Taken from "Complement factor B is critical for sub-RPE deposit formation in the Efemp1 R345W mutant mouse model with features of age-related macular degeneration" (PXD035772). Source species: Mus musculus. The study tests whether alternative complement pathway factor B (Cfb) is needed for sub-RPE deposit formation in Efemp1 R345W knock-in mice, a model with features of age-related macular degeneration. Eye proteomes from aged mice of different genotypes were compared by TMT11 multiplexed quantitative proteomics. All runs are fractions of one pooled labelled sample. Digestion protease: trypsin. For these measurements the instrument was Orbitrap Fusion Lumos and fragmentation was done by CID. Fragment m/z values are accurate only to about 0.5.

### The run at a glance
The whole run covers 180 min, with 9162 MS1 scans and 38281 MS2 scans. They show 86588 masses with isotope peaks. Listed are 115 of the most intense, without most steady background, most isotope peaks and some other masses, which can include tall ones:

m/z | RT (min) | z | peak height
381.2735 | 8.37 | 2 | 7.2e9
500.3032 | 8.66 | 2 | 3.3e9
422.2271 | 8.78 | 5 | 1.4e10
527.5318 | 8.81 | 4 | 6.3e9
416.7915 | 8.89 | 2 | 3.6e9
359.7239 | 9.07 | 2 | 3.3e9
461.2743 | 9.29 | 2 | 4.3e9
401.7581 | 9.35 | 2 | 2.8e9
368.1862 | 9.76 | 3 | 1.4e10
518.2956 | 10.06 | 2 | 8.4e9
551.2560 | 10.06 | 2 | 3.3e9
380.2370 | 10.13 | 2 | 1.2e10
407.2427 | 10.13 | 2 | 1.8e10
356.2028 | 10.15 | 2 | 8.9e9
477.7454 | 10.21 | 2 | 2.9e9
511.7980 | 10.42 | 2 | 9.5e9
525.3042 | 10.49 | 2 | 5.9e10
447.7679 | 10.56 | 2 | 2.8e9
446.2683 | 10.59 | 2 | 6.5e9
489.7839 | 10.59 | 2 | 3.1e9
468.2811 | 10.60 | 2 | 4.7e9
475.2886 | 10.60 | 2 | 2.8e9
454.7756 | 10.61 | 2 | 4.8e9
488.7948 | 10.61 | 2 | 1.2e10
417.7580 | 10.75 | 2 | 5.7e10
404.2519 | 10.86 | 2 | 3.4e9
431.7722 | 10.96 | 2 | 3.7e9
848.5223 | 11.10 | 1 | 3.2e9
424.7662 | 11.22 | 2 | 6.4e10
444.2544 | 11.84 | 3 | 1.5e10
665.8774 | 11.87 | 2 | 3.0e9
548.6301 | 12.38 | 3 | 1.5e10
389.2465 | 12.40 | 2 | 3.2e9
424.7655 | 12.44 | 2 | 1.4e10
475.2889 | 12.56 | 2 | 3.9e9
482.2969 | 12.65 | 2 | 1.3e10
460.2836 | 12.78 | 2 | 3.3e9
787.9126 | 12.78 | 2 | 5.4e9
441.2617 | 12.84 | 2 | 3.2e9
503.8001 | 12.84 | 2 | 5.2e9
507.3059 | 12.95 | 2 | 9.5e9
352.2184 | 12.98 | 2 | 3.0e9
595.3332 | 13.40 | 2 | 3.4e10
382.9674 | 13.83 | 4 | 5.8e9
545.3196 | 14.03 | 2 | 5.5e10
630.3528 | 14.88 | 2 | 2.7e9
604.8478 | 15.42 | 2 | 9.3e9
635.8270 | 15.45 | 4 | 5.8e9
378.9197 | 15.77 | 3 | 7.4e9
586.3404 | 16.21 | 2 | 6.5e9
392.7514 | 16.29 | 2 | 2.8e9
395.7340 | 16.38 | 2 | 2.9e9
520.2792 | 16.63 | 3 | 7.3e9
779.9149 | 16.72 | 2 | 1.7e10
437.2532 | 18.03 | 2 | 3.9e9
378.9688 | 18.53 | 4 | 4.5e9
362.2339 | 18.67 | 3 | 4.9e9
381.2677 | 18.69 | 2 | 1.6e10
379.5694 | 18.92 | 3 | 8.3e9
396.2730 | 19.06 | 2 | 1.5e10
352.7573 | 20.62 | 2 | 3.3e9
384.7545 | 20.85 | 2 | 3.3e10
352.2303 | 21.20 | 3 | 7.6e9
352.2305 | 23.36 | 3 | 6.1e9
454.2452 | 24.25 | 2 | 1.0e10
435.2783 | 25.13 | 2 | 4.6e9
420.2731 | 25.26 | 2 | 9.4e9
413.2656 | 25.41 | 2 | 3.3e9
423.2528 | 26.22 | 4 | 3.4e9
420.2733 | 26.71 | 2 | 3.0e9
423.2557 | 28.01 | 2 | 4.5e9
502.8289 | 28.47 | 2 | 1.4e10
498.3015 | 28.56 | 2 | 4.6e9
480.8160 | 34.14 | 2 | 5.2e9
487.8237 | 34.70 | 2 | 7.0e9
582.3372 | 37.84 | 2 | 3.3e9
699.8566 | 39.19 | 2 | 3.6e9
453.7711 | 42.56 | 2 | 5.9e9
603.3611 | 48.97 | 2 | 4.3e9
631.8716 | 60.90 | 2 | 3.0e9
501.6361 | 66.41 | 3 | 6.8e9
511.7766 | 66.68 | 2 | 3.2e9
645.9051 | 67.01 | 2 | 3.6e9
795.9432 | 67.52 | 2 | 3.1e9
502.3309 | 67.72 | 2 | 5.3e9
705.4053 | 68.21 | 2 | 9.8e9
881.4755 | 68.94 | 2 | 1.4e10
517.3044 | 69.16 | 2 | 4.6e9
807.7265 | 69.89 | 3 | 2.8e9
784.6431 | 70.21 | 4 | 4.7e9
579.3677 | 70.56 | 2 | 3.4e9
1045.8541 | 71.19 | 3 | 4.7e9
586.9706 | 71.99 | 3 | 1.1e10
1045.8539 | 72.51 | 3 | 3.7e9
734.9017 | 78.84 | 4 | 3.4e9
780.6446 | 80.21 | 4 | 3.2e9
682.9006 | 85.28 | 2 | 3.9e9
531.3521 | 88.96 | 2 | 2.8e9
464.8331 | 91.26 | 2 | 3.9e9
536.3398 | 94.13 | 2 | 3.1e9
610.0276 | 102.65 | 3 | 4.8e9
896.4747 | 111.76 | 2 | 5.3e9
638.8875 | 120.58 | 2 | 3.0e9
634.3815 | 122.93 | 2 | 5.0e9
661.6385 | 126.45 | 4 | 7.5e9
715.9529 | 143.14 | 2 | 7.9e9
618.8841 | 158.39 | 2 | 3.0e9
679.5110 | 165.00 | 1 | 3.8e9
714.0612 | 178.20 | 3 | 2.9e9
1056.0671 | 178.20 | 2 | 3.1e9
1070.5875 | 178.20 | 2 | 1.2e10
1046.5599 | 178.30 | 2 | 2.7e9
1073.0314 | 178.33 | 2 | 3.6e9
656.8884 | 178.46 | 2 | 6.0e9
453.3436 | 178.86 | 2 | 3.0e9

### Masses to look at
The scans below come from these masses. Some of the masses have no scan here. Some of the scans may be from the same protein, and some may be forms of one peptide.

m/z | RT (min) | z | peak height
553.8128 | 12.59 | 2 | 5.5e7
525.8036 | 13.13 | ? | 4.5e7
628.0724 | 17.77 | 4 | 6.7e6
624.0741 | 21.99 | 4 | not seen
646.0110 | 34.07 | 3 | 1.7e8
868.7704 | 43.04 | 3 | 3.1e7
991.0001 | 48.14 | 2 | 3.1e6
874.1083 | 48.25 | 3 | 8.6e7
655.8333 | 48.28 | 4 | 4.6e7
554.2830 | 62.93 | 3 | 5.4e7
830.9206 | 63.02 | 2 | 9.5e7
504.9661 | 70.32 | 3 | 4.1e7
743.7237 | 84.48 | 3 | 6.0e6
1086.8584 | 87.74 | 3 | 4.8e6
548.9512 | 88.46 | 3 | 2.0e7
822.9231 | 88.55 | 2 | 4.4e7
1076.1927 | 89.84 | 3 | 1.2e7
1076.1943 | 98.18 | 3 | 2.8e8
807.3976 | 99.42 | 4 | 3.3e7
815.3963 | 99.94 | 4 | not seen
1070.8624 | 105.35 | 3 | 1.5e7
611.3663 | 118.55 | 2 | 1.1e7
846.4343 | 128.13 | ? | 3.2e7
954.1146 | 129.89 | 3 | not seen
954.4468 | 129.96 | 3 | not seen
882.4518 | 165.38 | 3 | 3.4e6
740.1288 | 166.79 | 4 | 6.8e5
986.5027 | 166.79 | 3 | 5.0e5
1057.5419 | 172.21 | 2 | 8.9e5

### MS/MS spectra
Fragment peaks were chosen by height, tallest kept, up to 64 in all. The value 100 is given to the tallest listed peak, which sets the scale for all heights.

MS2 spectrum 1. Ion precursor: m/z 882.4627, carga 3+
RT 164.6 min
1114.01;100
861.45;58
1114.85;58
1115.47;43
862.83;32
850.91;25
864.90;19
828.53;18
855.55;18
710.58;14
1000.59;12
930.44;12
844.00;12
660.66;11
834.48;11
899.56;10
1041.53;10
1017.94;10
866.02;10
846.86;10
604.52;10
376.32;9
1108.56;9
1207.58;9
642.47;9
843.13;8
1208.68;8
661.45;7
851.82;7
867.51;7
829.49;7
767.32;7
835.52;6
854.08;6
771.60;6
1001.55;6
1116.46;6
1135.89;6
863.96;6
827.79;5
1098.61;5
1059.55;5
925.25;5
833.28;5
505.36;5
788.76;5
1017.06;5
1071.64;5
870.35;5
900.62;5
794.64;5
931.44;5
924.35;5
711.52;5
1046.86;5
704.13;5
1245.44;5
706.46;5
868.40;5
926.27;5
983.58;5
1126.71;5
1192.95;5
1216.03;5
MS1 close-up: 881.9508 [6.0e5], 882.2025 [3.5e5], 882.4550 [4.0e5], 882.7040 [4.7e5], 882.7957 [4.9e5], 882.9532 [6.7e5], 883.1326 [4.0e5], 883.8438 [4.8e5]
Fragment matches: y1+ +K[+229.1629] 376.32, y2+ +E 505.36, y3+ +H 642.47, y5+ +GE 828.53, y6+ +A 899.56, y7+ +T 1000.59, b4+ 706.46, b5+ +Q 834.48, b8+ +EED 1207.58, b8++ 604.52, b10++ +IV 710.58, y7-NH3+ 983.58, y5+ 13C 829.49, b5+ 13C 835.52, y7+ 13C 1001.55, b8+ 13C 1208.68
Plausible peptides:
* [+229.1629]-SM[+15.9949]EIQEEDIVLLTAGEHEK[+229.1629] [0.99]

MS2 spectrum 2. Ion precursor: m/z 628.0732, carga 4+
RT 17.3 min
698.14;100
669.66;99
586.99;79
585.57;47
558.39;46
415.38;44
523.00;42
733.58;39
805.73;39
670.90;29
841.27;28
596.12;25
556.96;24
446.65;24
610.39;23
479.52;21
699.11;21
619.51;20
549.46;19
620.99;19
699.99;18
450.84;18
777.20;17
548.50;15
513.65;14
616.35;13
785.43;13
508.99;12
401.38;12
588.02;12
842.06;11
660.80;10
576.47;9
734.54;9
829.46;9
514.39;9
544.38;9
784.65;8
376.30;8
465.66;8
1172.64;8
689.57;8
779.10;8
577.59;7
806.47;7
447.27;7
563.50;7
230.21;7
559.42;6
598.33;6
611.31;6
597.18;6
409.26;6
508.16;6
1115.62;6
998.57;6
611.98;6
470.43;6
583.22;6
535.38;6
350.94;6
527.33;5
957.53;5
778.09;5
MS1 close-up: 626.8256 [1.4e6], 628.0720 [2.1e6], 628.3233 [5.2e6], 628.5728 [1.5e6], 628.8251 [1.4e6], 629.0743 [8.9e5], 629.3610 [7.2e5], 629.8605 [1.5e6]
Fragment matches: y11++ 556.96, y12++ +G 585.57, y13++ +A 620.99, y14++ +P 669.66, y14+++ 446.65, y15++ +G 698.14, y15+++ 465.66, y16++ +A 733.58, y17++ +S 777.20, y18++ +G 805.73, y19++ +A 841.27, b5++ 350.94, b6+ +E 829.46, b7++ +A 450.84, b8+ +G 957.53, b8++ 479.52, b9++ +S 523.00, b10+ +A 1115.62, b10++ 558.39, b11+ +G 1172.64, b11++ 586.99, y10-NH3+ 998.57, y13-H2O++ 611.98, a2+ or b6++ 415.38, y6+ or y12-H2O++ 576.47
Plausible peptides:
* [+229.1629]-RGSP[+15.9949]GEAGSAGPAGPP[+15.9949]GLRGSP[+15.9949]GSR [0.75]
* anything else [0.25]

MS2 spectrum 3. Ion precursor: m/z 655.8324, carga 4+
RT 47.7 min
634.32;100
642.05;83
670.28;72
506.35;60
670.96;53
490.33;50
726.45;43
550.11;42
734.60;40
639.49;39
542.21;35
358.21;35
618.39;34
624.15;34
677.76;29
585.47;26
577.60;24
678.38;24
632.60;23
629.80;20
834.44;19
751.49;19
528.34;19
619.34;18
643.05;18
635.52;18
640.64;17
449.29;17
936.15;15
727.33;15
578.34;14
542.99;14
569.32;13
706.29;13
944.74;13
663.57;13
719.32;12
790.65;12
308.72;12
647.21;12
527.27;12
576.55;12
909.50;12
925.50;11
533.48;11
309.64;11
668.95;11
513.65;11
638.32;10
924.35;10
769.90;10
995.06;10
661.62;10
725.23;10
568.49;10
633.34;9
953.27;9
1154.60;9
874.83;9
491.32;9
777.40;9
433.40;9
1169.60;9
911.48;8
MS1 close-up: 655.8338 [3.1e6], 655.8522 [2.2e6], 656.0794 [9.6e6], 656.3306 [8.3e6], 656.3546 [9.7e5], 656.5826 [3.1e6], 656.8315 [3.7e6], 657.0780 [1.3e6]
Fragment matches: y2+ +GK[+229.1629] 433.40, y3+ +G 490.33, y4+ +Q 618.39, y10+ 1169.60, y10++ 585.47, y13++ +QGP[+15.9949] 734.60, y14++ +A 769.90, b2+ +[+229.1629]-GA 358.21, b4+ +P[+15.9949]G 528.34, b8+ 911.48, b14++ 726.45, y12++ or b13++ 670.28, y3+ 13C 491.32, y4+ 13C 619.34
Plausible peptides:
* [+229.1629]-GAP[+15.9949]GPDGNNGAQGP[+15.9949]P[+15.9949]GPQGVQGGK[+229.1629] [0.35]
* anything else [0.65]

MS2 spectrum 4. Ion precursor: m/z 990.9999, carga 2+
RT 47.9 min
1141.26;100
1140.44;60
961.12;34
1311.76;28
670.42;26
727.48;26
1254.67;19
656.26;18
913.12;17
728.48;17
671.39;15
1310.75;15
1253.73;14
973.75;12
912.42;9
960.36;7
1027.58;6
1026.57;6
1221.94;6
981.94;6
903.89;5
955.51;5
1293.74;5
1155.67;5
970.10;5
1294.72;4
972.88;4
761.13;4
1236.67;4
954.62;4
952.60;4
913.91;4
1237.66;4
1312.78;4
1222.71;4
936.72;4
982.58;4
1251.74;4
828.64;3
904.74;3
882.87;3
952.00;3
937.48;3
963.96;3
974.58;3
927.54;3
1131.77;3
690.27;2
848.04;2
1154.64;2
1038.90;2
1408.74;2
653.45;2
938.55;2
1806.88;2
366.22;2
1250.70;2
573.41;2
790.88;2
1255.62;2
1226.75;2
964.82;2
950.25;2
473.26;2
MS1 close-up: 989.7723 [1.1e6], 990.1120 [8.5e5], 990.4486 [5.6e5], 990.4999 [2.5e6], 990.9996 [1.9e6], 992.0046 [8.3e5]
Fragment matches: y5+ 573.41, y7+ +PG 727.48, y10+ +P[+15.9949]GE 1026.57, y13+ +AGR 1310.75, y13++ 656.26, b5+ 670.42, b8+ +AGR 954.62, b11+ +P[+15.9949]GE 1253.73, y13-NH3+ 1293.74, y14-NH3+ 1408.74, b2-H2O+ 366.22, b5-NH3+ 653.45, b11-NH3+ 1236.67, b5+ 13C 671.39, b11-NH3+ 13C 1237.66, y13-NH3+ 13C 1294.72
Plausible peptides:
* [+229.1629]-GPNGDAGRP[+15.9949]GEPGLMGPR picked at isotope +1 [0.75]
* anything else [0.25]

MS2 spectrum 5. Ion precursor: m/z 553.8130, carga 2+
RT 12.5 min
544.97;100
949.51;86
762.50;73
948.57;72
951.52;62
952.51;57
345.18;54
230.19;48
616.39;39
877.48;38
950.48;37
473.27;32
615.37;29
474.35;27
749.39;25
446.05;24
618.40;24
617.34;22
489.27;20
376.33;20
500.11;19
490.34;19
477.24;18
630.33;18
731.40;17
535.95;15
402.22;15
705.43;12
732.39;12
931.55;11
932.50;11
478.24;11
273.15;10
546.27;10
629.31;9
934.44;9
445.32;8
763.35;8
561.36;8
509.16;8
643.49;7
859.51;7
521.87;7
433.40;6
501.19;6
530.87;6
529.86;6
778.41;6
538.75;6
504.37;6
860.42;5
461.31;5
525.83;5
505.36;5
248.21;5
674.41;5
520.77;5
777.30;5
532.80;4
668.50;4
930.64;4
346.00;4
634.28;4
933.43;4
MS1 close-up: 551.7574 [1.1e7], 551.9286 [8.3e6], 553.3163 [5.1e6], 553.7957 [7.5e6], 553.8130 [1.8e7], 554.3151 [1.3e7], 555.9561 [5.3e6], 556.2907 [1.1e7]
Fragment matches: y1+ +K[+229.1629] 376.33, y2+ +N 490.34, y3+ +A 561.36, y4+ +G 618.40, y5+ +S 705.43, y6+ +G 762.50, b1+ +[+229.1629]-D 345.18, b2+ +G 402.22, b3+ +S 489.27, b4+ +G 546.27, b5+ +A 617.34, b6+ +N 731.40, y2-NH3+ 473.27, a3+ 461.31, parent-H2O++ 544.97, y6+ 13C 763.35
Plausible peptides:
* [+229.1629]-DGSGANK[+229.1629] [0.99]

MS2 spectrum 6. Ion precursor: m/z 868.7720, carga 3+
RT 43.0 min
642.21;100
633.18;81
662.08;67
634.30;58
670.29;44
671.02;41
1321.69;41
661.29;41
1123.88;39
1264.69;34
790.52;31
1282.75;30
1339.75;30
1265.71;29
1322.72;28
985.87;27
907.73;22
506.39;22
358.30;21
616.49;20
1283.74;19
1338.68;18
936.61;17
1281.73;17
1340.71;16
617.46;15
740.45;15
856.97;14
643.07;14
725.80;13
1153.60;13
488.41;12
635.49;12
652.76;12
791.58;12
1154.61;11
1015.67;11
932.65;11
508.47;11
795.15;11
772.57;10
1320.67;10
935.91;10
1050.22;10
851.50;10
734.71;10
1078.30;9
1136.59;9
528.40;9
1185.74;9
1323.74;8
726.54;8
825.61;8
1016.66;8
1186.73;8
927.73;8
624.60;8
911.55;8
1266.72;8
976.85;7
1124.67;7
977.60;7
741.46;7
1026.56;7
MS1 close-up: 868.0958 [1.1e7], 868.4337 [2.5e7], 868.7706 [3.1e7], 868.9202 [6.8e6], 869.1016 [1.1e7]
Fragment matches: none
Plausible peptides: unassigned

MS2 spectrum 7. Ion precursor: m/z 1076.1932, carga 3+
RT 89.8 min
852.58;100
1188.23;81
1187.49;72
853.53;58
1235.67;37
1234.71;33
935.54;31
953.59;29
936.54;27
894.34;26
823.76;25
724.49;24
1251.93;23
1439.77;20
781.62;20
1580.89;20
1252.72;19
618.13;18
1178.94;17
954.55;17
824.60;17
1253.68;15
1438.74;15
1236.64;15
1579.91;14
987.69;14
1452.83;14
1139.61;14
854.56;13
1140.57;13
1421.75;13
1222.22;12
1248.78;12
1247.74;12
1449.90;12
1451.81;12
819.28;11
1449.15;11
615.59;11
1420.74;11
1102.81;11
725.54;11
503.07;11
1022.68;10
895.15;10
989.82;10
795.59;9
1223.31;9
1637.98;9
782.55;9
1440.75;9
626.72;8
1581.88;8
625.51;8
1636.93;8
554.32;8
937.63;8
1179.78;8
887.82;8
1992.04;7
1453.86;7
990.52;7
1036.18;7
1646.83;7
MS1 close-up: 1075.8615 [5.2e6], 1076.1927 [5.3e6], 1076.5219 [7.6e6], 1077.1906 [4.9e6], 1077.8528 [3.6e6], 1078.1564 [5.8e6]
Fragment matches: y10+ 953.59, y12+ +GE 1139.61, y13+ +P[+15.9949] 1252.72, y15+ +GE 1438.74, y25++ 1188.23, b5+ 625.51, b6+ +V 724.49, b7+ +G 781.62, b8+ +A 852.58, b30++ 1449.90, y10-H2O+ 935.54, y13-H2O+ 1234.71, y13-NH3+ 1235.67, y15-H2O+ 1420.74, y15-NH3+ 1421.75, y18-NH3+ 1646.83, y6+ or b4+ 554.32, b6+ 13C 725.54, b7+ 13C 782.55, b8+ 13C 853.53, y10+ 13C 954.55, y13-NH3+ 13C 1236.64, y13+ 13C 1253.68
Plausible peptides:
* [+229.1629]-GPP[+15.9949]GAVGAPGPQGFQGPAGEP[+15.9949]GEP[+15.9949]GQTGPAGPR [0.25]
* [+229.1629]-GPP[+15.9949]GAVGAP[+15.9949]GPQGFQGPAGEPGEP[+15.9949]GQTGPAGPR [0.10]
* anything else [0.65]
Too few site-determining ions to place the modification firmly.

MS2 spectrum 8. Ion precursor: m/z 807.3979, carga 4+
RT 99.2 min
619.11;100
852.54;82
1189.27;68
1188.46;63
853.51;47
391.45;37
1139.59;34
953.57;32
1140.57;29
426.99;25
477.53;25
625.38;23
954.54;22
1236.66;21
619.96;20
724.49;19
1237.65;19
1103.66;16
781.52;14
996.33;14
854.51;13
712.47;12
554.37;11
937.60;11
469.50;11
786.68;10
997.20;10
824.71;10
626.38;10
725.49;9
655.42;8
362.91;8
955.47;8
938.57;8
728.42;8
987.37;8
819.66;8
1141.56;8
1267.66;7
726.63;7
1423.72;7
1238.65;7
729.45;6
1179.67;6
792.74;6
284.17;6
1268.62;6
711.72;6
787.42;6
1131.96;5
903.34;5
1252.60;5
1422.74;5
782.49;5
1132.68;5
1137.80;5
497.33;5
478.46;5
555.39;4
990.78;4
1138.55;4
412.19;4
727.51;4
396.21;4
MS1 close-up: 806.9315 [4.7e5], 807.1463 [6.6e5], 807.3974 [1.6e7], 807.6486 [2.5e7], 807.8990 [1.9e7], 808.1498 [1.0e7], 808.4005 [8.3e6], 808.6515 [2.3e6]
Fragment matches: y7+ 655.42, y10+ +P[+15.9949]GQ 953.57, y10++ 477.53, y12+ +GE 1139.59, y13+ +P 1236.66, y13++ 619.11, y15+ +GE 1422.74, y18++ +GPA 824.71, y21++ +GFQ 990.78, y25++ 1188.46, b5+ 625.38, b6+ +V 724.49, b6++ 362.91, b7+ +G 781.52, b7++ 391.45, b8+ +A 852.54, b8++ 426.99, b20++ 996.33, b23++ +PGE 1137.80, a9+ 937.60, y6+ or b4+ 554.37, b5+ 13C 626.38, b6+ 13C 725.49, b7+ 13C 782.49, b8+ 13C 853.51, y10+ 13C 954.54, y12+ 13C 1140.57, y13+ 13C 1237.65
Plausible peptides:
* [+229.1629]-GPP[+15.9949]GAVGAP[+15.9949]GPQGFQGPAGEPGEP[+15.9949]GQTGPAGPR [0.30]
* anything else [0.70]

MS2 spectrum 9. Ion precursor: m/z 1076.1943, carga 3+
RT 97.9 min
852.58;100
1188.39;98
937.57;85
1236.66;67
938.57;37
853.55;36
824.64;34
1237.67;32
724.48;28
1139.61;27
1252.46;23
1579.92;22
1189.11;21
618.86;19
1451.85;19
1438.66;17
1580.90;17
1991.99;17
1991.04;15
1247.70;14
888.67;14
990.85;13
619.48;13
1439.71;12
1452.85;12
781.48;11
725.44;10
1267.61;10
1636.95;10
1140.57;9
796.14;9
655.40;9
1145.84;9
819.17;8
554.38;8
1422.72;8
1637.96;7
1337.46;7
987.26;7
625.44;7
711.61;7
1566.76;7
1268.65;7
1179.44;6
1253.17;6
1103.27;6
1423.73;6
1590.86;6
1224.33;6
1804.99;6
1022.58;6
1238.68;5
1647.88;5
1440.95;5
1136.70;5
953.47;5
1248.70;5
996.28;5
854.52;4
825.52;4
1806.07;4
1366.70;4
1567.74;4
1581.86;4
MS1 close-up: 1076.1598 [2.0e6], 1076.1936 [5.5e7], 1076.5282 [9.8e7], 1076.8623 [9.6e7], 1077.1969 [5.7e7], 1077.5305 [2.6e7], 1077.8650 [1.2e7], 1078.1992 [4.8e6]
Fragment matches: y7+ 655.40, y10+ +PGQ 937.57, y13+ +P[+15.9949]GE 1236.66, y13++ 618.86, y15+ +GE 1422.72, y17+ +PA 1590.86, y17++ 796.14, y18+ +G 1647.88, y18++ 824.64, y19++ +Q 888.67, y21++ +GF 990.85, y23++ +PQ 1103.27, y25++ +P[+15.9949]G 1188.39, y27++ +GA 1252.46, b5+ 625.44, b6+ +V 724.48, b7+ +G 781.48, b8+ +A 852.58, b10+ +P[+15.9949]G 1022.58, b12+ +PQ 1247.70, b14+ +GF 1451.85, b15+ +Q 1579.92, b16+ +G 1636.95, b16++ 819.17, b18+ +PA 1804.99, b20+ +GE 1991.04, b20++ 996.28, b23++ +P[+15.9949]GE 1145.84, b20-H2O++ 987.26, b23-H2O++ 1136.70, y6+ or b4+ 554.38, b6+ 13C 725.44, b8+ 13C 853.55, y10+ 13C 938.57, y13+ 13C 1237.67, b12+ 13C 1248.70, y15+ 13C 1423.73, b14+ 13C 1452.85, b15+ 13C 1580.90, b16+ 13C 1637.96, b18+ 13C 1806.07, b20+ 13C 1991.99
Plausible peptides:
* [+229.1629]-GPP[+15.9949]GAVGAP[+15.9949]GPQGFQGPAGEP[+15.9949]GEPGQTGPAGPR [0.25]
* [+229.1629]-GPP[+15.9949]GAVGAP[+15.9949]GPQGFQGPAGEPGEP[+15.9949]GQTGPAGPR [0.10]
* anything else [0.65]
Too few site-determining ions to place the modification firmly.

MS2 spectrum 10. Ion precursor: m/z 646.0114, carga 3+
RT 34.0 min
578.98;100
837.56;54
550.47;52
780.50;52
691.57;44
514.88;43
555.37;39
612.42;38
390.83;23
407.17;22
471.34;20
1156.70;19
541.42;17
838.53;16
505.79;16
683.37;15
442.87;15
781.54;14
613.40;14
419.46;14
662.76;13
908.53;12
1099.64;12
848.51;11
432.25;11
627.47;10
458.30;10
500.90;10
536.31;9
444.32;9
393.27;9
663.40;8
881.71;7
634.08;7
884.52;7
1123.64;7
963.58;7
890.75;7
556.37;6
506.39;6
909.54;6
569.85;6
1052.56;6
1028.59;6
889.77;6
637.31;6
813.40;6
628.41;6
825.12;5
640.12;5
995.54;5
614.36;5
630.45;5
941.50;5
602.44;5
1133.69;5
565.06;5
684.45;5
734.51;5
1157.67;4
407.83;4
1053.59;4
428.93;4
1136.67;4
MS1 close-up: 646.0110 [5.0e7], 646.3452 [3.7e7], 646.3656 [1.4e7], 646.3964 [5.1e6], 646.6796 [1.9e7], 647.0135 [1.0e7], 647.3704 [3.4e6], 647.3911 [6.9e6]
Fragment matches: y4+ 458.30, y5+ +P 555.37, y6+ +G 612.42, y7+ +A 683.37, y8+ +P 780.50, y8++ 390.83, y9+ +G 837.56, y9++ 419.46, y10+ +A 908.53, y11+ +S 995.54, y12+ +G 1052.56, y13+ +A 1123.64, b6+ 813.40, b7+ +A 884.52, b7++ 442.87, b8+ +G 941.50, b8++ 471.34, b9+ +S 1028.59, b9++ 514.88, b10+ +A 1099.64, b10++ 550.47, b11+ +G 1156.70, b11++ 578.98, b13++ +PA 662.76, b14++ +G 691.57, b17++ +PP[+15.9949]G 825.12, b18++ +L 881.71, b9-H2O++ 505.79, b10-H2O++ 541.42, b11-H2O++ 569.85, b4+ or b12++ 627.47, y5+ 13C 556.37, y6+ 13C 613.40, y8+ 13C 781.54, y9+ 13C 838.53, y10+ 13C 909.54, y12+ 13C 1053.59, b11+ 13C 1157.67
Plausible peptides:
* [+229.1629]-RGSPGEAGSAGPAGPP[+15.9949]GLR [0.70]
* anything else [0.30]

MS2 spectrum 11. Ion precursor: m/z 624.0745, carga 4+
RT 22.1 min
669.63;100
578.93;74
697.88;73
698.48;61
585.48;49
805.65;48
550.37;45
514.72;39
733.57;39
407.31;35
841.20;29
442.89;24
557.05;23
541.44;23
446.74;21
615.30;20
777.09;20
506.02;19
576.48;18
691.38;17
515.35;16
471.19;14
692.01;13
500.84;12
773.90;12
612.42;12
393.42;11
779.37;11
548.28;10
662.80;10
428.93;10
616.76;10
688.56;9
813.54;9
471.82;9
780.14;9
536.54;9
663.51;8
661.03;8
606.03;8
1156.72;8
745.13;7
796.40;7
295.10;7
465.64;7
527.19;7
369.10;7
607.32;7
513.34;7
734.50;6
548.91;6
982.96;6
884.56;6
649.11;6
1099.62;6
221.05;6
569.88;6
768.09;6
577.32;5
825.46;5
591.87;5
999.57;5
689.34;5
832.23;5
Fragment matches: y11++ 557.05, y12++ +G 585.48, y14++ +PA 669.63, y14+++ 446.74, y15++ +G 697.88, y15+++ 465.64, y16++ +A 733.57, y17++ +S 777.09, y18++ +G 805.65, y19++ +A 841.20, b6+ 813.54, b6++ 407.31, b7++ +A 442.89, b8++ +G 471.19, b9++ +S 514.72, b10+ +A 1099.62, b10++ 550.37, b11+ +G 1156.72, b11++ 578.93, b13++ +PA 662.80, b14++ +G 691.38, b24+++ 773.90, b3-NH3+ 513.34, y12-H2O++ or y6+ 576.48
Plausible peptides:
* [+229.1629]-RGSPGEAGSAGPAGPP[+15.9949]GLRGSP[+15.9949]GSR [0.65]
* [+229.1629]-RGSPGEAGSAGPAGP[+15.9949]PGLRGSP[+15.9949]GSR [0.10]
* anything else [0.25]
Too few site-determining ions to place the modification firmly.

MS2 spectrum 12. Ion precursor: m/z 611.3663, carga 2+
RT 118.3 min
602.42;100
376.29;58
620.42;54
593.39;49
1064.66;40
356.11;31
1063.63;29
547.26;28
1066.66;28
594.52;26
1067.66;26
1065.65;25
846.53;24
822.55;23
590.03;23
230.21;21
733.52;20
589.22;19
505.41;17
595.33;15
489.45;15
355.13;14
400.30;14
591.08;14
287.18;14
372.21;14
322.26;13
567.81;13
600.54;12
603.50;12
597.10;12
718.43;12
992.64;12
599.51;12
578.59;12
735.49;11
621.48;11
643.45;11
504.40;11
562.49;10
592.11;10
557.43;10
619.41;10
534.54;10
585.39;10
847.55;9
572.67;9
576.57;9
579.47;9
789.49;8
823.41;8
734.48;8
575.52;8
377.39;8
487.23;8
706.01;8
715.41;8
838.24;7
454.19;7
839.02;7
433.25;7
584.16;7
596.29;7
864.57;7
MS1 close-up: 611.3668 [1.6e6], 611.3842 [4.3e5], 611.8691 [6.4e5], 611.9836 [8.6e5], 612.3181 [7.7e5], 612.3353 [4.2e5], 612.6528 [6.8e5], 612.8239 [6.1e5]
Fragment matches: y1+ +K[+229.1629] 376.29, y2+ +I 489.45, y3+ +M 620.42, y4+ +D 735.49, y5+ +S 822.55, b1+ +[+229.1629]-G 287.18, b2+ +I 400.30, b3+ +S 487.23, b5+ +DM 733.52, b6+ +I 846.53, y4-NH3+ 718.43, b5-H2O+ 715.41, y1+ 13C 377.39, y3+ 13C 621.48, b5+ 13C 734.48, y5+ 13C 823.41, b6+ 13C 847.55
Plausible peptides:
* [+229.1629]-GISDMIK[+229.1629] [0.99]

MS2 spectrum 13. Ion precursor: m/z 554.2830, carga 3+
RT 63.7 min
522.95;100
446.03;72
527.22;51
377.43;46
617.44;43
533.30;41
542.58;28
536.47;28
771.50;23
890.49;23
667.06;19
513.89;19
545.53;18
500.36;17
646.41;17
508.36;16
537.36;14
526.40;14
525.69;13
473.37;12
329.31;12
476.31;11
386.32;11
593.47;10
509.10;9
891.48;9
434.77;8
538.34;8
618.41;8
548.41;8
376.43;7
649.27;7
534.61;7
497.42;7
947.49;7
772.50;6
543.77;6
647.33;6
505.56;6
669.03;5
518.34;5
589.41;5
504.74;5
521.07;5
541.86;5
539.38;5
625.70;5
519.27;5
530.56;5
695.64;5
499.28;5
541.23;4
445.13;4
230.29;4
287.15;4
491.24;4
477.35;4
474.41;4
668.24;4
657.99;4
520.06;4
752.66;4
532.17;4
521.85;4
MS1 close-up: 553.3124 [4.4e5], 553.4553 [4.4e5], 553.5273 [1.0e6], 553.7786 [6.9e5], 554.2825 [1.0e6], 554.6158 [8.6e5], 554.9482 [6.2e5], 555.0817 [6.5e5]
Fragment matches: y3+ +GPR 329.31, y4+ +M[+15.9949] 476.31, y5+ +L 589.41, y6+ +G 646.41, y8+ +PM[+15.9949] 890.49, y8++ 446.03, y9+ +G 947.49, y10++ +P 522.95, b3+ +[+229.1629]-GVS 473.37, b5+ +SG 617.44, b7+ +PG 771.50, b8++ +P 434.77, b9++ +M[+15.9949] 508.36, b11++ +GL 593.47, b12++ +M[+15.9949] 667.06, b7-H2O++ 377.43, b2+ or b7++ 386.32, parent-H2O+++ 548.41, y4+ 13C 477.35, b5+ 13C 618.41, y6+ 13C 647.33, b7+ 13C 772.50, y8+ 13C 891.48
Plausible peptides:
* [+229.1629]-GVSSGPGPM[+15.9949]GLM[+15.9949]GPR [0.99]

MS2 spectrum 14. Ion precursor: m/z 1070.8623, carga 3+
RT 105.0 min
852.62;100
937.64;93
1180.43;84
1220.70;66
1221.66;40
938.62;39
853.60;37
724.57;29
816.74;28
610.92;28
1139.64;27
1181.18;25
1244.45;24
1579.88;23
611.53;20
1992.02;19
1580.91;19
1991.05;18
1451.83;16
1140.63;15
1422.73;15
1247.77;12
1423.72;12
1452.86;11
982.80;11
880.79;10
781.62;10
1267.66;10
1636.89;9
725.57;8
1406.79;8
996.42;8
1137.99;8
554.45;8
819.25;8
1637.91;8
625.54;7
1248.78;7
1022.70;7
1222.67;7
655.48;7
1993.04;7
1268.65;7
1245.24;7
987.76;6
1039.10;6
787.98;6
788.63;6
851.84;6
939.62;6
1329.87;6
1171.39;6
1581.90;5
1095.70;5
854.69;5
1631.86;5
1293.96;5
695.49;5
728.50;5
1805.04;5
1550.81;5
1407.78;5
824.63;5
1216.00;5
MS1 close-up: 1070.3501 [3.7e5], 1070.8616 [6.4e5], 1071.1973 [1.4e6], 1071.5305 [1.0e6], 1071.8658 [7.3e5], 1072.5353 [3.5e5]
Fragment matches: y7+ 655.48, y10+ +PGQ 937.64, y13+ +PGE 1220.70, y13++ 610.92, y15+ +GE 1406.79, y17++ +PA 787.98, y18+ +G 1631.86, y18++ 816.74, y19++ +Q 880.79, y21++ +GF 982.80, y25++ 1180.43, y27++ +GA 1244.45, y28++ +V 1293.96, b5+ 625.54, b6+ +V 724.57, b7+ +G 781.62, b8+ +A 852.62, b10+ +P[+15.9949]G 1022.70, b12+ +PQ 1247.77, b14+ +GF 1451.83, b15+ +Q 1579.88, b16+ +G 1636.89, b16++ 819.25, b18+ +PA 1805.04, b20+ +GE 1991.05, b20++ 996.42, b23++ +PGE 1137.99, a8+ 824.63, b6+ 13C 725.57, b8+ 13C 853.60, y10+ 13C 938.62, y13+ 13C 1221.66, b12+ 13C 1248.78, y15+ 13C 1407.78, b14+ 13C 1452.86, b15+ 13C 1580.91, b16+ 13C 1637.91, b20+ 13C 1992.02
Plausible peptides:
* [+229.1629]-GPP[+15.9949]GAVGAP[+15.9949]GPQGFQGPAGEPGEPGQTGPAGPR [0.35]
* anything else [0.65]

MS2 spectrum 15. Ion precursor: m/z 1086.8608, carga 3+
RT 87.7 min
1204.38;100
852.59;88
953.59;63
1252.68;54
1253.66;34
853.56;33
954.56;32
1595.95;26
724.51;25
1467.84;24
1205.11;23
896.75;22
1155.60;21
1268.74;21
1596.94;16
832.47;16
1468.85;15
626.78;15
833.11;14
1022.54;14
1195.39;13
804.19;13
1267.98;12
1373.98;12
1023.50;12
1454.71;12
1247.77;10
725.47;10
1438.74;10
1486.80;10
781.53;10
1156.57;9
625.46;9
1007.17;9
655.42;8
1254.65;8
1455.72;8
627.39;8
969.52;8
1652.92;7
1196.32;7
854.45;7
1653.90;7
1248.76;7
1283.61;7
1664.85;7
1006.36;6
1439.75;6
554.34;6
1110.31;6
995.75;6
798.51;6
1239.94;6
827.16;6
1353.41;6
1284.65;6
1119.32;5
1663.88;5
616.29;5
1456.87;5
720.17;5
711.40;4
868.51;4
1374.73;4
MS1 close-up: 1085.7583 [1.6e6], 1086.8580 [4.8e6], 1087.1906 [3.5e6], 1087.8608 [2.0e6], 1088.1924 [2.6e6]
Fragment matches: y7+ 655.42, y10+ +P[+15.9949]GQ 953.59, y13+ +P[+15.9949]GE 1252.68, y15+ +GE 1438.74, y17++ +PA 804.19, y18+ +G 1663.88, y18++ 832.47, y19++ +Q 896.75, y23++ 1119.32, y25++ +P[+15.9949]G 1204.38, y26++ +A 1239.94, y27++ +G 1267.98, y32++ 1486.80, b5+ 625.46, b6+ +V 724.51, b7+ +G 781.53, b8+ +A 852.59, b10+ +P[+15.9949]G 1022.54, b14+ 1467.84, b15+ +Q 1595.95, b15++ 798.51, b16+ +G 1652.92, b16++ 827.16, b6+ 13C 725.47, b8+ 13C 853.56, y10+ 13C 954.56, y13+ 13C 1253.66, y15+ 13C 1439.75, b14+ 13C 1468.85, b15+ 13C 1596.94, b16+ 13C 1653.90, y18+ 13C 1664.85
Plausible peptides:
* [+229.1629]-GPP[+15.9949]GAVGAP[+15.9949]GP[+15.9949]QGFQGPAGEP[+15.9949]GEP[+15.9949]GQTGPAGPR [0.35]
* anything else [0.65]

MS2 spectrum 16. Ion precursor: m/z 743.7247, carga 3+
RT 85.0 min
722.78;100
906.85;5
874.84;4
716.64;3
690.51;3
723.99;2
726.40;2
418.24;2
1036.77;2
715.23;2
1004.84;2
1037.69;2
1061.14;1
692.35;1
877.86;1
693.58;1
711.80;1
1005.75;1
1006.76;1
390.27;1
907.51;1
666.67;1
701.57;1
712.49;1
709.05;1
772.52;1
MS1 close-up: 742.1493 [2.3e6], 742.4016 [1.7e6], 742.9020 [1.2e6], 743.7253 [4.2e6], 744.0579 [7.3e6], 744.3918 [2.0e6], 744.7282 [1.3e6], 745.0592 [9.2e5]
Fragment matches: y20++ 906.85, y8-H2O+ 726.40
Plausible peptides:
* [+229.1629]-GMPPPLR[+28.0313]GGPGGPGGP[+15.9949]GGPMGR [0.15]
* [+229.1629]-GMPPPLR[+28.0313]GGPGGP[+15.9949]GGPGGPMGR [0.10]
* [+229.1629]-GMPPPLR[+28.0313]GGP[+15.9949]GGPGGPGGPMGR [0.05]
* anything else [0.70]
Too few site-determining ions to place the modification firmly.

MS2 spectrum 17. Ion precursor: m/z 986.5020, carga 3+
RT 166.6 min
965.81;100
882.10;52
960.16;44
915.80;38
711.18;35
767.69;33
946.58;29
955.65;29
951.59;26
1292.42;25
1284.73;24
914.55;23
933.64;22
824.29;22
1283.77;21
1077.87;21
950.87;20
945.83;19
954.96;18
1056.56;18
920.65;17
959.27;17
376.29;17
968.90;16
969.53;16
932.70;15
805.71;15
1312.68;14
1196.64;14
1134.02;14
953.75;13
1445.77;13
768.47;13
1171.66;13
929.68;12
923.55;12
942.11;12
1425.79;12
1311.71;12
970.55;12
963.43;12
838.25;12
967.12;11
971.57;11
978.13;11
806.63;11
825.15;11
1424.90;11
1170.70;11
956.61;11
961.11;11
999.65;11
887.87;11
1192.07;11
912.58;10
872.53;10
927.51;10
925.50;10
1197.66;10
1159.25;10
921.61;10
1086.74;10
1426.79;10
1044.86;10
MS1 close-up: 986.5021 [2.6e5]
Fragment matches: y1+ +K[+229.1629] 376.29, y5+ 805.71, y6+ +D 920.65, y8+ +EM[+15.9949] 1196.64, y9+ +D 1311.71, y10+ +I 1424.90, y12++ +HL 838.25, b9+ 1170.70, b10+ +L 1283.77, b11++ +H 711.18, b12++ +L 767.69, b13++ +I 824.29, b18++ 1134.02, b14-H2O++ or y21+++ 872.53, y6+ 13C 921.61, y8+ 13C 1197.66
Plausible peptides:
* [+229.1629]-NQGIAQEEALHLIDEM[+15.9949]DLNSDK[+229.1629] [0.99]

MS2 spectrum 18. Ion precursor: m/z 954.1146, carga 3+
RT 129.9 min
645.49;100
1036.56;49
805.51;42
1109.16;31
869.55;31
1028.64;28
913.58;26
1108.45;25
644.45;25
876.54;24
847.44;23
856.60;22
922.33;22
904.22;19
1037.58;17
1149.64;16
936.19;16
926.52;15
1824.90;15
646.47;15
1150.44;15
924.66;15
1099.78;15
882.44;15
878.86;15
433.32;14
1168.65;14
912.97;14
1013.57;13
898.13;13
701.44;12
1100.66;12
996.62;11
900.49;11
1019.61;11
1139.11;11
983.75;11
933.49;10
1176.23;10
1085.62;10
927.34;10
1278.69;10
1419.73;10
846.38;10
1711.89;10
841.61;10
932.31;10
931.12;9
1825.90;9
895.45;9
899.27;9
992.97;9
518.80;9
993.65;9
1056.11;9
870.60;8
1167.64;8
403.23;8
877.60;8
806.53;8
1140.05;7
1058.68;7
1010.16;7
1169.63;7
Fragment matches: y2+ +GK[+229.1629] 433.32, y4+ +PD 645.49, y5+ +C[+57.0215] 805.51, y5++ 403.23, y6+ +A 876.54, y7+ +C[+57.0215] 1036.56, y7++ 518.80, y8+ +I 1149.64, y9+ +E 1278.69, y14++ 924.66, y19++ 1109.16, b4+ 644.45, b5+ +G 701.44, b7+ +PA 869.55, b8+ +G 926.52, b9+ +S 1013.57, b13+ 1419.73, b15+ +YE 1711.89, b15++ 856.60, b16+ +I 1824.90, b16++ 912.97, b17++ +C[+57.0215] 992.97, b18++ +A 1028.64, b15-H2O++ 847.44, b16-H2O++ 904.22, b19-H2O++ 1099.78, y16++ or b9-NH3+ 996.62, b18-H2O++ or y7-NH3+ 1019.61, y4+ 13C 646.47, y5+ 13C 806.53, b7+ 13C 870.60, y6+ 13C 877.60, b8+ 13C 927.34, y7+ 13C 1037.58, b16+ 13C 1825.90
Plausible peptides:
* [+229.1629]-QGTQGPAGSSN[+0.9840]GFYEIC[+57.0215]AC[+57.0215]PDGK[+229.1629] [0.90]

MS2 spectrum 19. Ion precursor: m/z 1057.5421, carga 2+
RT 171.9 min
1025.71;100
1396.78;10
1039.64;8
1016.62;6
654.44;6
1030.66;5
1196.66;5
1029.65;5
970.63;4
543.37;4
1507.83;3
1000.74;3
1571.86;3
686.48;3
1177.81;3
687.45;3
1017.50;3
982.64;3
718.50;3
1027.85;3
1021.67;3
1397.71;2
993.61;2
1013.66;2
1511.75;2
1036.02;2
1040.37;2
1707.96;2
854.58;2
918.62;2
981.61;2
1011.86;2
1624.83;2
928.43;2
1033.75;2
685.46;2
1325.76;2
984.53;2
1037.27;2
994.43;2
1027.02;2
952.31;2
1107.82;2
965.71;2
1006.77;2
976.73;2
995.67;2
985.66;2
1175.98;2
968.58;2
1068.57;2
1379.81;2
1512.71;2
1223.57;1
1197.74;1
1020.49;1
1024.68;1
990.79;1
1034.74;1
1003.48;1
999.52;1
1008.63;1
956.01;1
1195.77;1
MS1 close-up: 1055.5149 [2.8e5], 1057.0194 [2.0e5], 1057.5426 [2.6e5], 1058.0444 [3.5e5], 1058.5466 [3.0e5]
Fragment matches: y5+ 543.37, y10+ 1196.66, y12+ +AE 1396.78, y13+ +D 1511.75, b4+ 718.50, b11+ 1571.86, b7-NH3+ 1029.65, y10+ 13C 1197.74, y12+ 13C 1397.71, y13+ 13C 1512.71
Plausible peptides:
* [+229.1629]-LM[+15.9949]IDAEQSYFQPAISR [0.90]

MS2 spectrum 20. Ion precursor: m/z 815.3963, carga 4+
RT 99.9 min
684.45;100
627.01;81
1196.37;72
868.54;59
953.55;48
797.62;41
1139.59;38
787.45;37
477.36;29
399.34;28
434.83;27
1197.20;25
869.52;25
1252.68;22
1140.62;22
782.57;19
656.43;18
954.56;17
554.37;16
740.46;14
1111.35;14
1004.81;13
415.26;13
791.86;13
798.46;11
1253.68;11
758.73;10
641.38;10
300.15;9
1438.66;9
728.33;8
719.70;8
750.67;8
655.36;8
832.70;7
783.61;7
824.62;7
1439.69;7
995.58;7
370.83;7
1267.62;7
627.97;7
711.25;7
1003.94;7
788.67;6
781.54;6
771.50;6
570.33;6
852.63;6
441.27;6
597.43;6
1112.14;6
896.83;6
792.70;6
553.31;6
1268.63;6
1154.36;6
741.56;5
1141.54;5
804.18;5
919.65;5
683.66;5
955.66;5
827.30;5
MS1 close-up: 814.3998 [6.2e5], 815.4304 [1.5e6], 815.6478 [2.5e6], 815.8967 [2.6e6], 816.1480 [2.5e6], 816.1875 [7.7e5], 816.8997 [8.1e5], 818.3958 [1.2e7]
Fragment matches: y6+ 554.37, y7+ +T 655.36, y10+ +P[+15.9949]GQ 953.55, y10++ 477.36, y12+ +GE 1139.59, y13+ +P[+15.9949] 1252.68, y13++ 627.01, y15+ +GE 1438.66, y17++ +PA 804.18, y18++ +G 832.70, y23++ 1111.35, y25++ +P[+15.9949]G 1196.37, b4+ 570.33, b5+ +A 641.38, b6+ +V 740.46, b7+ +G 797.62, b7++ 399.34, b8+ +A 868.54, b8++ 434.83, b6+ 13C 741.56, b7+ 13C 798.46, b8+ 13C 869.52, y10+ 13C 954.56, y12+ 13C 1140.62, y13+ 13C 1253.68, y15+ 13C 1439.69
Plausible peptides:
* [+229.1629]-GP[+15.9949]P[+15.9949]GAVGAP[+15.9949]GPQGFQGPAGEP[+15.9949]GEP[+15.9949]GQTGPAGPR [0.65]
* anything else [0.35]

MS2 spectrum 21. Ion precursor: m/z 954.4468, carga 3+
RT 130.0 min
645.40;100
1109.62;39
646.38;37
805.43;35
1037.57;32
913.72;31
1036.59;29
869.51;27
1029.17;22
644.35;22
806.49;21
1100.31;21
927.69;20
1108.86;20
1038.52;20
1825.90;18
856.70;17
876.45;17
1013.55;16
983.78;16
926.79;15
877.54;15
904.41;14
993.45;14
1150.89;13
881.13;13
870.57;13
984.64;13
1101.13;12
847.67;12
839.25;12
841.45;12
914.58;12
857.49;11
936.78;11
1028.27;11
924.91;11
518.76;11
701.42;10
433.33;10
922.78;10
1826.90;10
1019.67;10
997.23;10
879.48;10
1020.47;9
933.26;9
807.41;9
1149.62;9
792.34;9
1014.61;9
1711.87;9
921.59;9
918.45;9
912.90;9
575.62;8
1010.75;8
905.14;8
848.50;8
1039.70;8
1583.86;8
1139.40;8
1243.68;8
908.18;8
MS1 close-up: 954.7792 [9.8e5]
Fragment matches: y2+ +GK[+229.1629] 433.33, y4+ +PD 645.40, y5+ +C[+57.0215] 805.43, y6+ +A 876.45, y7+ +C[+57.0215] 1036.59, y7++ 518.76, y8+ +I 1149.62, y13++ 881.13, b4+ 644.35, b5+ +G 701.42, b7+ +PA 869.51, b9+ +GS 1013.55, b15+ 1711.87, b15++ 856.70, b16++ +I 912.90, b17++ +C[+57.0215] 993.45, b18-H2O++ 1019.67, a7+ 841.45, b19++ or y19++ 1108.86, y4+ 13C 646.38, y5+ 13C 806.49, b7+ 13C 870.57, b9+ 13C 1014.61
Plausible peptides:
* [+229.1629]-QGTQGPAGSSN[+0.9840]GFYEIC[+57.0215]AC[+57.0215]PDGK[+229.1629] picked at isotope +1 [0.90]

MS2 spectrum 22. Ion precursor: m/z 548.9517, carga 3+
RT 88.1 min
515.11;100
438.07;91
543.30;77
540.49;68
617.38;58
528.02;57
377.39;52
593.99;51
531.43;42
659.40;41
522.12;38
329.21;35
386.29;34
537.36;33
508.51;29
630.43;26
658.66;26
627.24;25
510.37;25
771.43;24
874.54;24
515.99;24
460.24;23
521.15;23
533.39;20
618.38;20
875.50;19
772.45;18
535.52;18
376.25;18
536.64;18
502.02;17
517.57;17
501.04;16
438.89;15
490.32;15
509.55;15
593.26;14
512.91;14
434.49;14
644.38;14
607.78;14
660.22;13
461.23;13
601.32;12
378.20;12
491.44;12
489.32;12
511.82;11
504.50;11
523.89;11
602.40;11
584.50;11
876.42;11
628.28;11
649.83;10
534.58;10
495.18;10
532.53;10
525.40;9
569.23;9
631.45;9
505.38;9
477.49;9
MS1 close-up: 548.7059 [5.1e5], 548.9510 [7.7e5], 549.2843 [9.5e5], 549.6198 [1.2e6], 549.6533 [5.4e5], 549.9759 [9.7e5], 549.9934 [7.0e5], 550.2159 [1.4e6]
Against scan 13, this peptide measures about 15.99 Da lighter. The peaks in common include that scan's b5+, b7+, b9++ and y3+. Shifted by that mass, divided by the ion's charge: that scan's y4+ to 460.24, y8+ to 874.54, y8++ to 438.07, y10++ to 515.11.
Fragment matches: y3+ +GPR 329.21, y4+ +M 460.24, y8+ 874.54, y8++ 438.07, y10++ +PG 515.11, b5+ 617.38, b7+ +PG 771.43, b9++ +PM[+15.9949] 508.51, b7-H2O++ 377.39, b10-H2O++ 528.02, b2+ or b7++ 386.29, y6+ or y13++ 630.43, b5+ 13C 618.38
Plausible peptides:
* [+229.1629]-GVSSGPGPM[+15.9949]GLMGPR [0.95]

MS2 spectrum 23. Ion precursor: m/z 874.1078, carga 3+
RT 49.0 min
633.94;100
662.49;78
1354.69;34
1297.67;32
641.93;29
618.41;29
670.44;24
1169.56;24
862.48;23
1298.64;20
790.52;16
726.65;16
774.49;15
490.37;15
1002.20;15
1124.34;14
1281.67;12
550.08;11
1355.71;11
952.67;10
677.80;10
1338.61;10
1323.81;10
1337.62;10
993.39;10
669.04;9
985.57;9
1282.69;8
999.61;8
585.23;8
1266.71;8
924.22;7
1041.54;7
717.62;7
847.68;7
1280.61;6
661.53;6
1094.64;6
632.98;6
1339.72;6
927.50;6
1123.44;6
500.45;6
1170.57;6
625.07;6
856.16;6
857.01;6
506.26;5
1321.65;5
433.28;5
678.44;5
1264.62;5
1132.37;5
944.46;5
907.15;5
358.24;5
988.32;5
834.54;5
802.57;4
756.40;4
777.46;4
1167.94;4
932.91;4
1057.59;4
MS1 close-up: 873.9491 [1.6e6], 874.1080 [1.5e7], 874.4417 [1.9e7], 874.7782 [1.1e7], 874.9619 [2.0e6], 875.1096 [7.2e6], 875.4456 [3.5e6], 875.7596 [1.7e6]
Fragment matches: y2+ +GK[+229.1629] 433.28, y3+ +G 490.37, y4+ +Q 618.41, y6+ +GV 774.49, y8+ +PQ 999.61, y11+ +PP[+15.9949]G 1266.71, y11++ 633.94, y12+ +G 1323.81, y12++ 662.49, y15++ +GAQ 790.52, y16++ +N 847.68, b2+ +[+229.1629]-GA 358.24, b6+ 756.40, b8+ +GN 927.50, b9+ +N 1041.54, b11+ +GA 1169.56, b12+ +Q 1297.67, b13+ +G 1354.69, b13++ 677.80, b19++ 952.67, b20++ +V 1002.20, b22++ +QG 1094.64, b12-NH3+ 1280.61, b13-NH3+ 1337.62, b13-H2O++ 669.04, b16-H2O++ 802.57, y13++ or b14++ 726.65, b11+ 13C 1170.57, b12+ 13C 1298.64, b13-NH3+ 13C 1338.61, b13+ 13C 1355.71
Plausible peptides:
* [+229.1629]-GAP[+15.9949]GP[+15.9949]DGNNGAQGPP[+15.9949]GPQGVQGGK[+229.1629] [0.65]
* anything else [0.35]

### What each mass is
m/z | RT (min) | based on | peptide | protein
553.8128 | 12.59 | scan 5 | [+229.1629]-DGSGANK[+229.1629] | Prodh
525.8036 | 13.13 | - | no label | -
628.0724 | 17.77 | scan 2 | [+229.1629]-RGSP[+15.9949]GEAGSAGPAGPP[+15.9949]GLRGSP[+15.9949]GSR (uncertain) | Col1a2, if the peptide is right
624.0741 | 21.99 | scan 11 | [+229.1629]-RGSPGEAGSAGPAGPP[+15.9949]GLRGSP[+15.9949]GSR (uncertain) | Col1a2, if the peptide is right
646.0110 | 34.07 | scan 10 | [+229.1629]-RGSPGEAGSAGPAGPP[+15.9949]GLR (uncertain) | Col1a2, if the peptide is right
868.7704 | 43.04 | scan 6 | no label | -
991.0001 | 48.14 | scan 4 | [+229.1629]-GPNGDAGRP[+15.9949]GEPGLMGPR picked at isotope +1 (uncertain) | Col1a2, if the peptide is right
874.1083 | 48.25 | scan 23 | [+229.1629]-GAP[+15.9949]GP[+15.9949]DGNNGAQGPP[+15.9949]GPQGVQGGK[+229.1629] (uncertain) | Col1a2, if the peptide is right
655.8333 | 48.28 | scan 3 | [+229.1629]-GAP[+15.9949]GPDGNNGAQGP[+15.9949]P[+15.9949]GPQGVQGGK[+229.1629] (only a guess) | Col1a2, if the peptide is right
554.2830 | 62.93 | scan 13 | [+229.1629]-GVSSGPGPM[+15.9949]GLM[+15.9949]GPR | Col1a2
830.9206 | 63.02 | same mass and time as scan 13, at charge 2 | [+229.1629]-GVSSGPGPM[+15.9949]GLM[+15.9949]GPR | Col1a2
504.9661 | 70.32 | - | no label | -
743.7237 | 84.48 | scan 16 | [+229.1629]-GMPPPLR[+28.0313]GGPGGPGGP[+15.9949]GGPMGR (only a guess) | Ewsr1, if the peptide is right
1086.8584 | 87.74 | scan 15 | [+229.1629]-GPP[+15.9949]GAVGAP[+15.9949]GP[+15.9949]QGFQGPAGEP[+15.9949]GEP[+15.9949]GQTGPAGPR (only a guess) | Col1a2, if the peptide is right
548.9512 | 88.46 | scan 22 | [+229.1629]-GVSSGPGPM[+15.9949]GLMGPR | Col1a2
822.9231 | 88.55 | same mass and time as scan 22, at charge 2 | [+229.1629]-GVSSGPGPM[+15.9949]GLMGPR | Col1a2
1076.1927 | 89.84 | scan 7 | [+229.1629]-GPP[+15.9949]GAVGAPGPQGFQGPAGEP[+15.9949]GEP[+15.9949]GQTGPAGPR (only a guess) | Col1a2, if the peptide is right
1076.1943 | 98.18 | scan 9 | [+229.1629]-GPP[+15.9949]GAVGAP[+15.9949]GPQGFQGPAGEP[+15.9949]GEPGQTGPAGPR (only a guess) | Col1a2, if the peptide is right
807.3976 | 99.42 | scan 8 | [+229.1629]-GPP[+15.9949]GAVGAP[+15.9949]GPQGFQGPAGEPGEP[+15.9949]GQTGPAGPR (only a guess) | Col1a2, if the peptide is right
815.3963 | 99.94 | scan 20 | [+229.1629]-GP[+15.9949]P[+15.9949]GAVGAP[+15.9949]GPQGFQGPAGEP[+15.9949]GEP[+15.9949]GQTGPAGPR (uncertain) | Col1a2, if the peptide is right
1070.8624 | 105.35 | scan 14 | [+229.1629]-GPP[+15.9949]GAVGAP[+15.9949]GPQGFQGPAGEPGEPGQTGPAGPR (only a guess) | Col1a2, if the peptide is right
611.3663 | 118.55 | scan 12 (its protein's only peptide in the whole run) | [+229.1629]-GISDMIK[+229.1629] | Bbs1 (rests on one peptide)
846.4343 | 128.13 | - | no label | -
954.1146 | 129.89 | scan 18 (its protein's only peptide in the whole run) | [+229.1629]-QGTQGPAGSSN[+0.9840]GFYEIC[+57.0215]AC[+57.0215]PDGK[+229.1629] | Sgcg (rests on one peptide)
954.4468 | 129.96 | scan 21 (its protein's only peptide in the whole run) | [+229.1629]-QGTQGPAGSSN[+0.9840]GFYEIC[+57.0215]AC[+57.0215]PDGK[+229.1629] picked at isotope +1 | Sgcg (rests on one peptide)
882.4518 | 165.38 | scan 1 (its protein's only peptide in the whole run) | [+229.1629]-SM[+15.9949]EIQEEDIVLLTAGEHEK[+229.1629] | Dars2 (rests on one peptide)
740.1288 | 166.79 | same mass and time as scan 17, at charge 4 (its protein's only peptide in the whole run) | [+229.1629]-NQGIAQEEALHLIDEM[+15.9949]DLNSDK[+229.1629] | Rcn2 (rests on one peptide)
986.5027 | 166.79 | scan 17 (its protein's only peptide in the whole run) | [+229.1629]-NQGIAQEEALHLIDEM[+15.9949]DLNSDK[+229.1629] | Rcn2 (rests on one peptide)
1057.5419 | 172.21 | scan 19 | [+229.1629]-LM[+15.9949]IDAEQSYFQPAISR | Prodh

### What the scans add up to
- Scans 5 and 19: 2 peptides of Proline dehydrogenase 1, mitochondrial (Prodh, Q9WU79). These scans cover residues 169-175 and 376-391 of its 599 residues.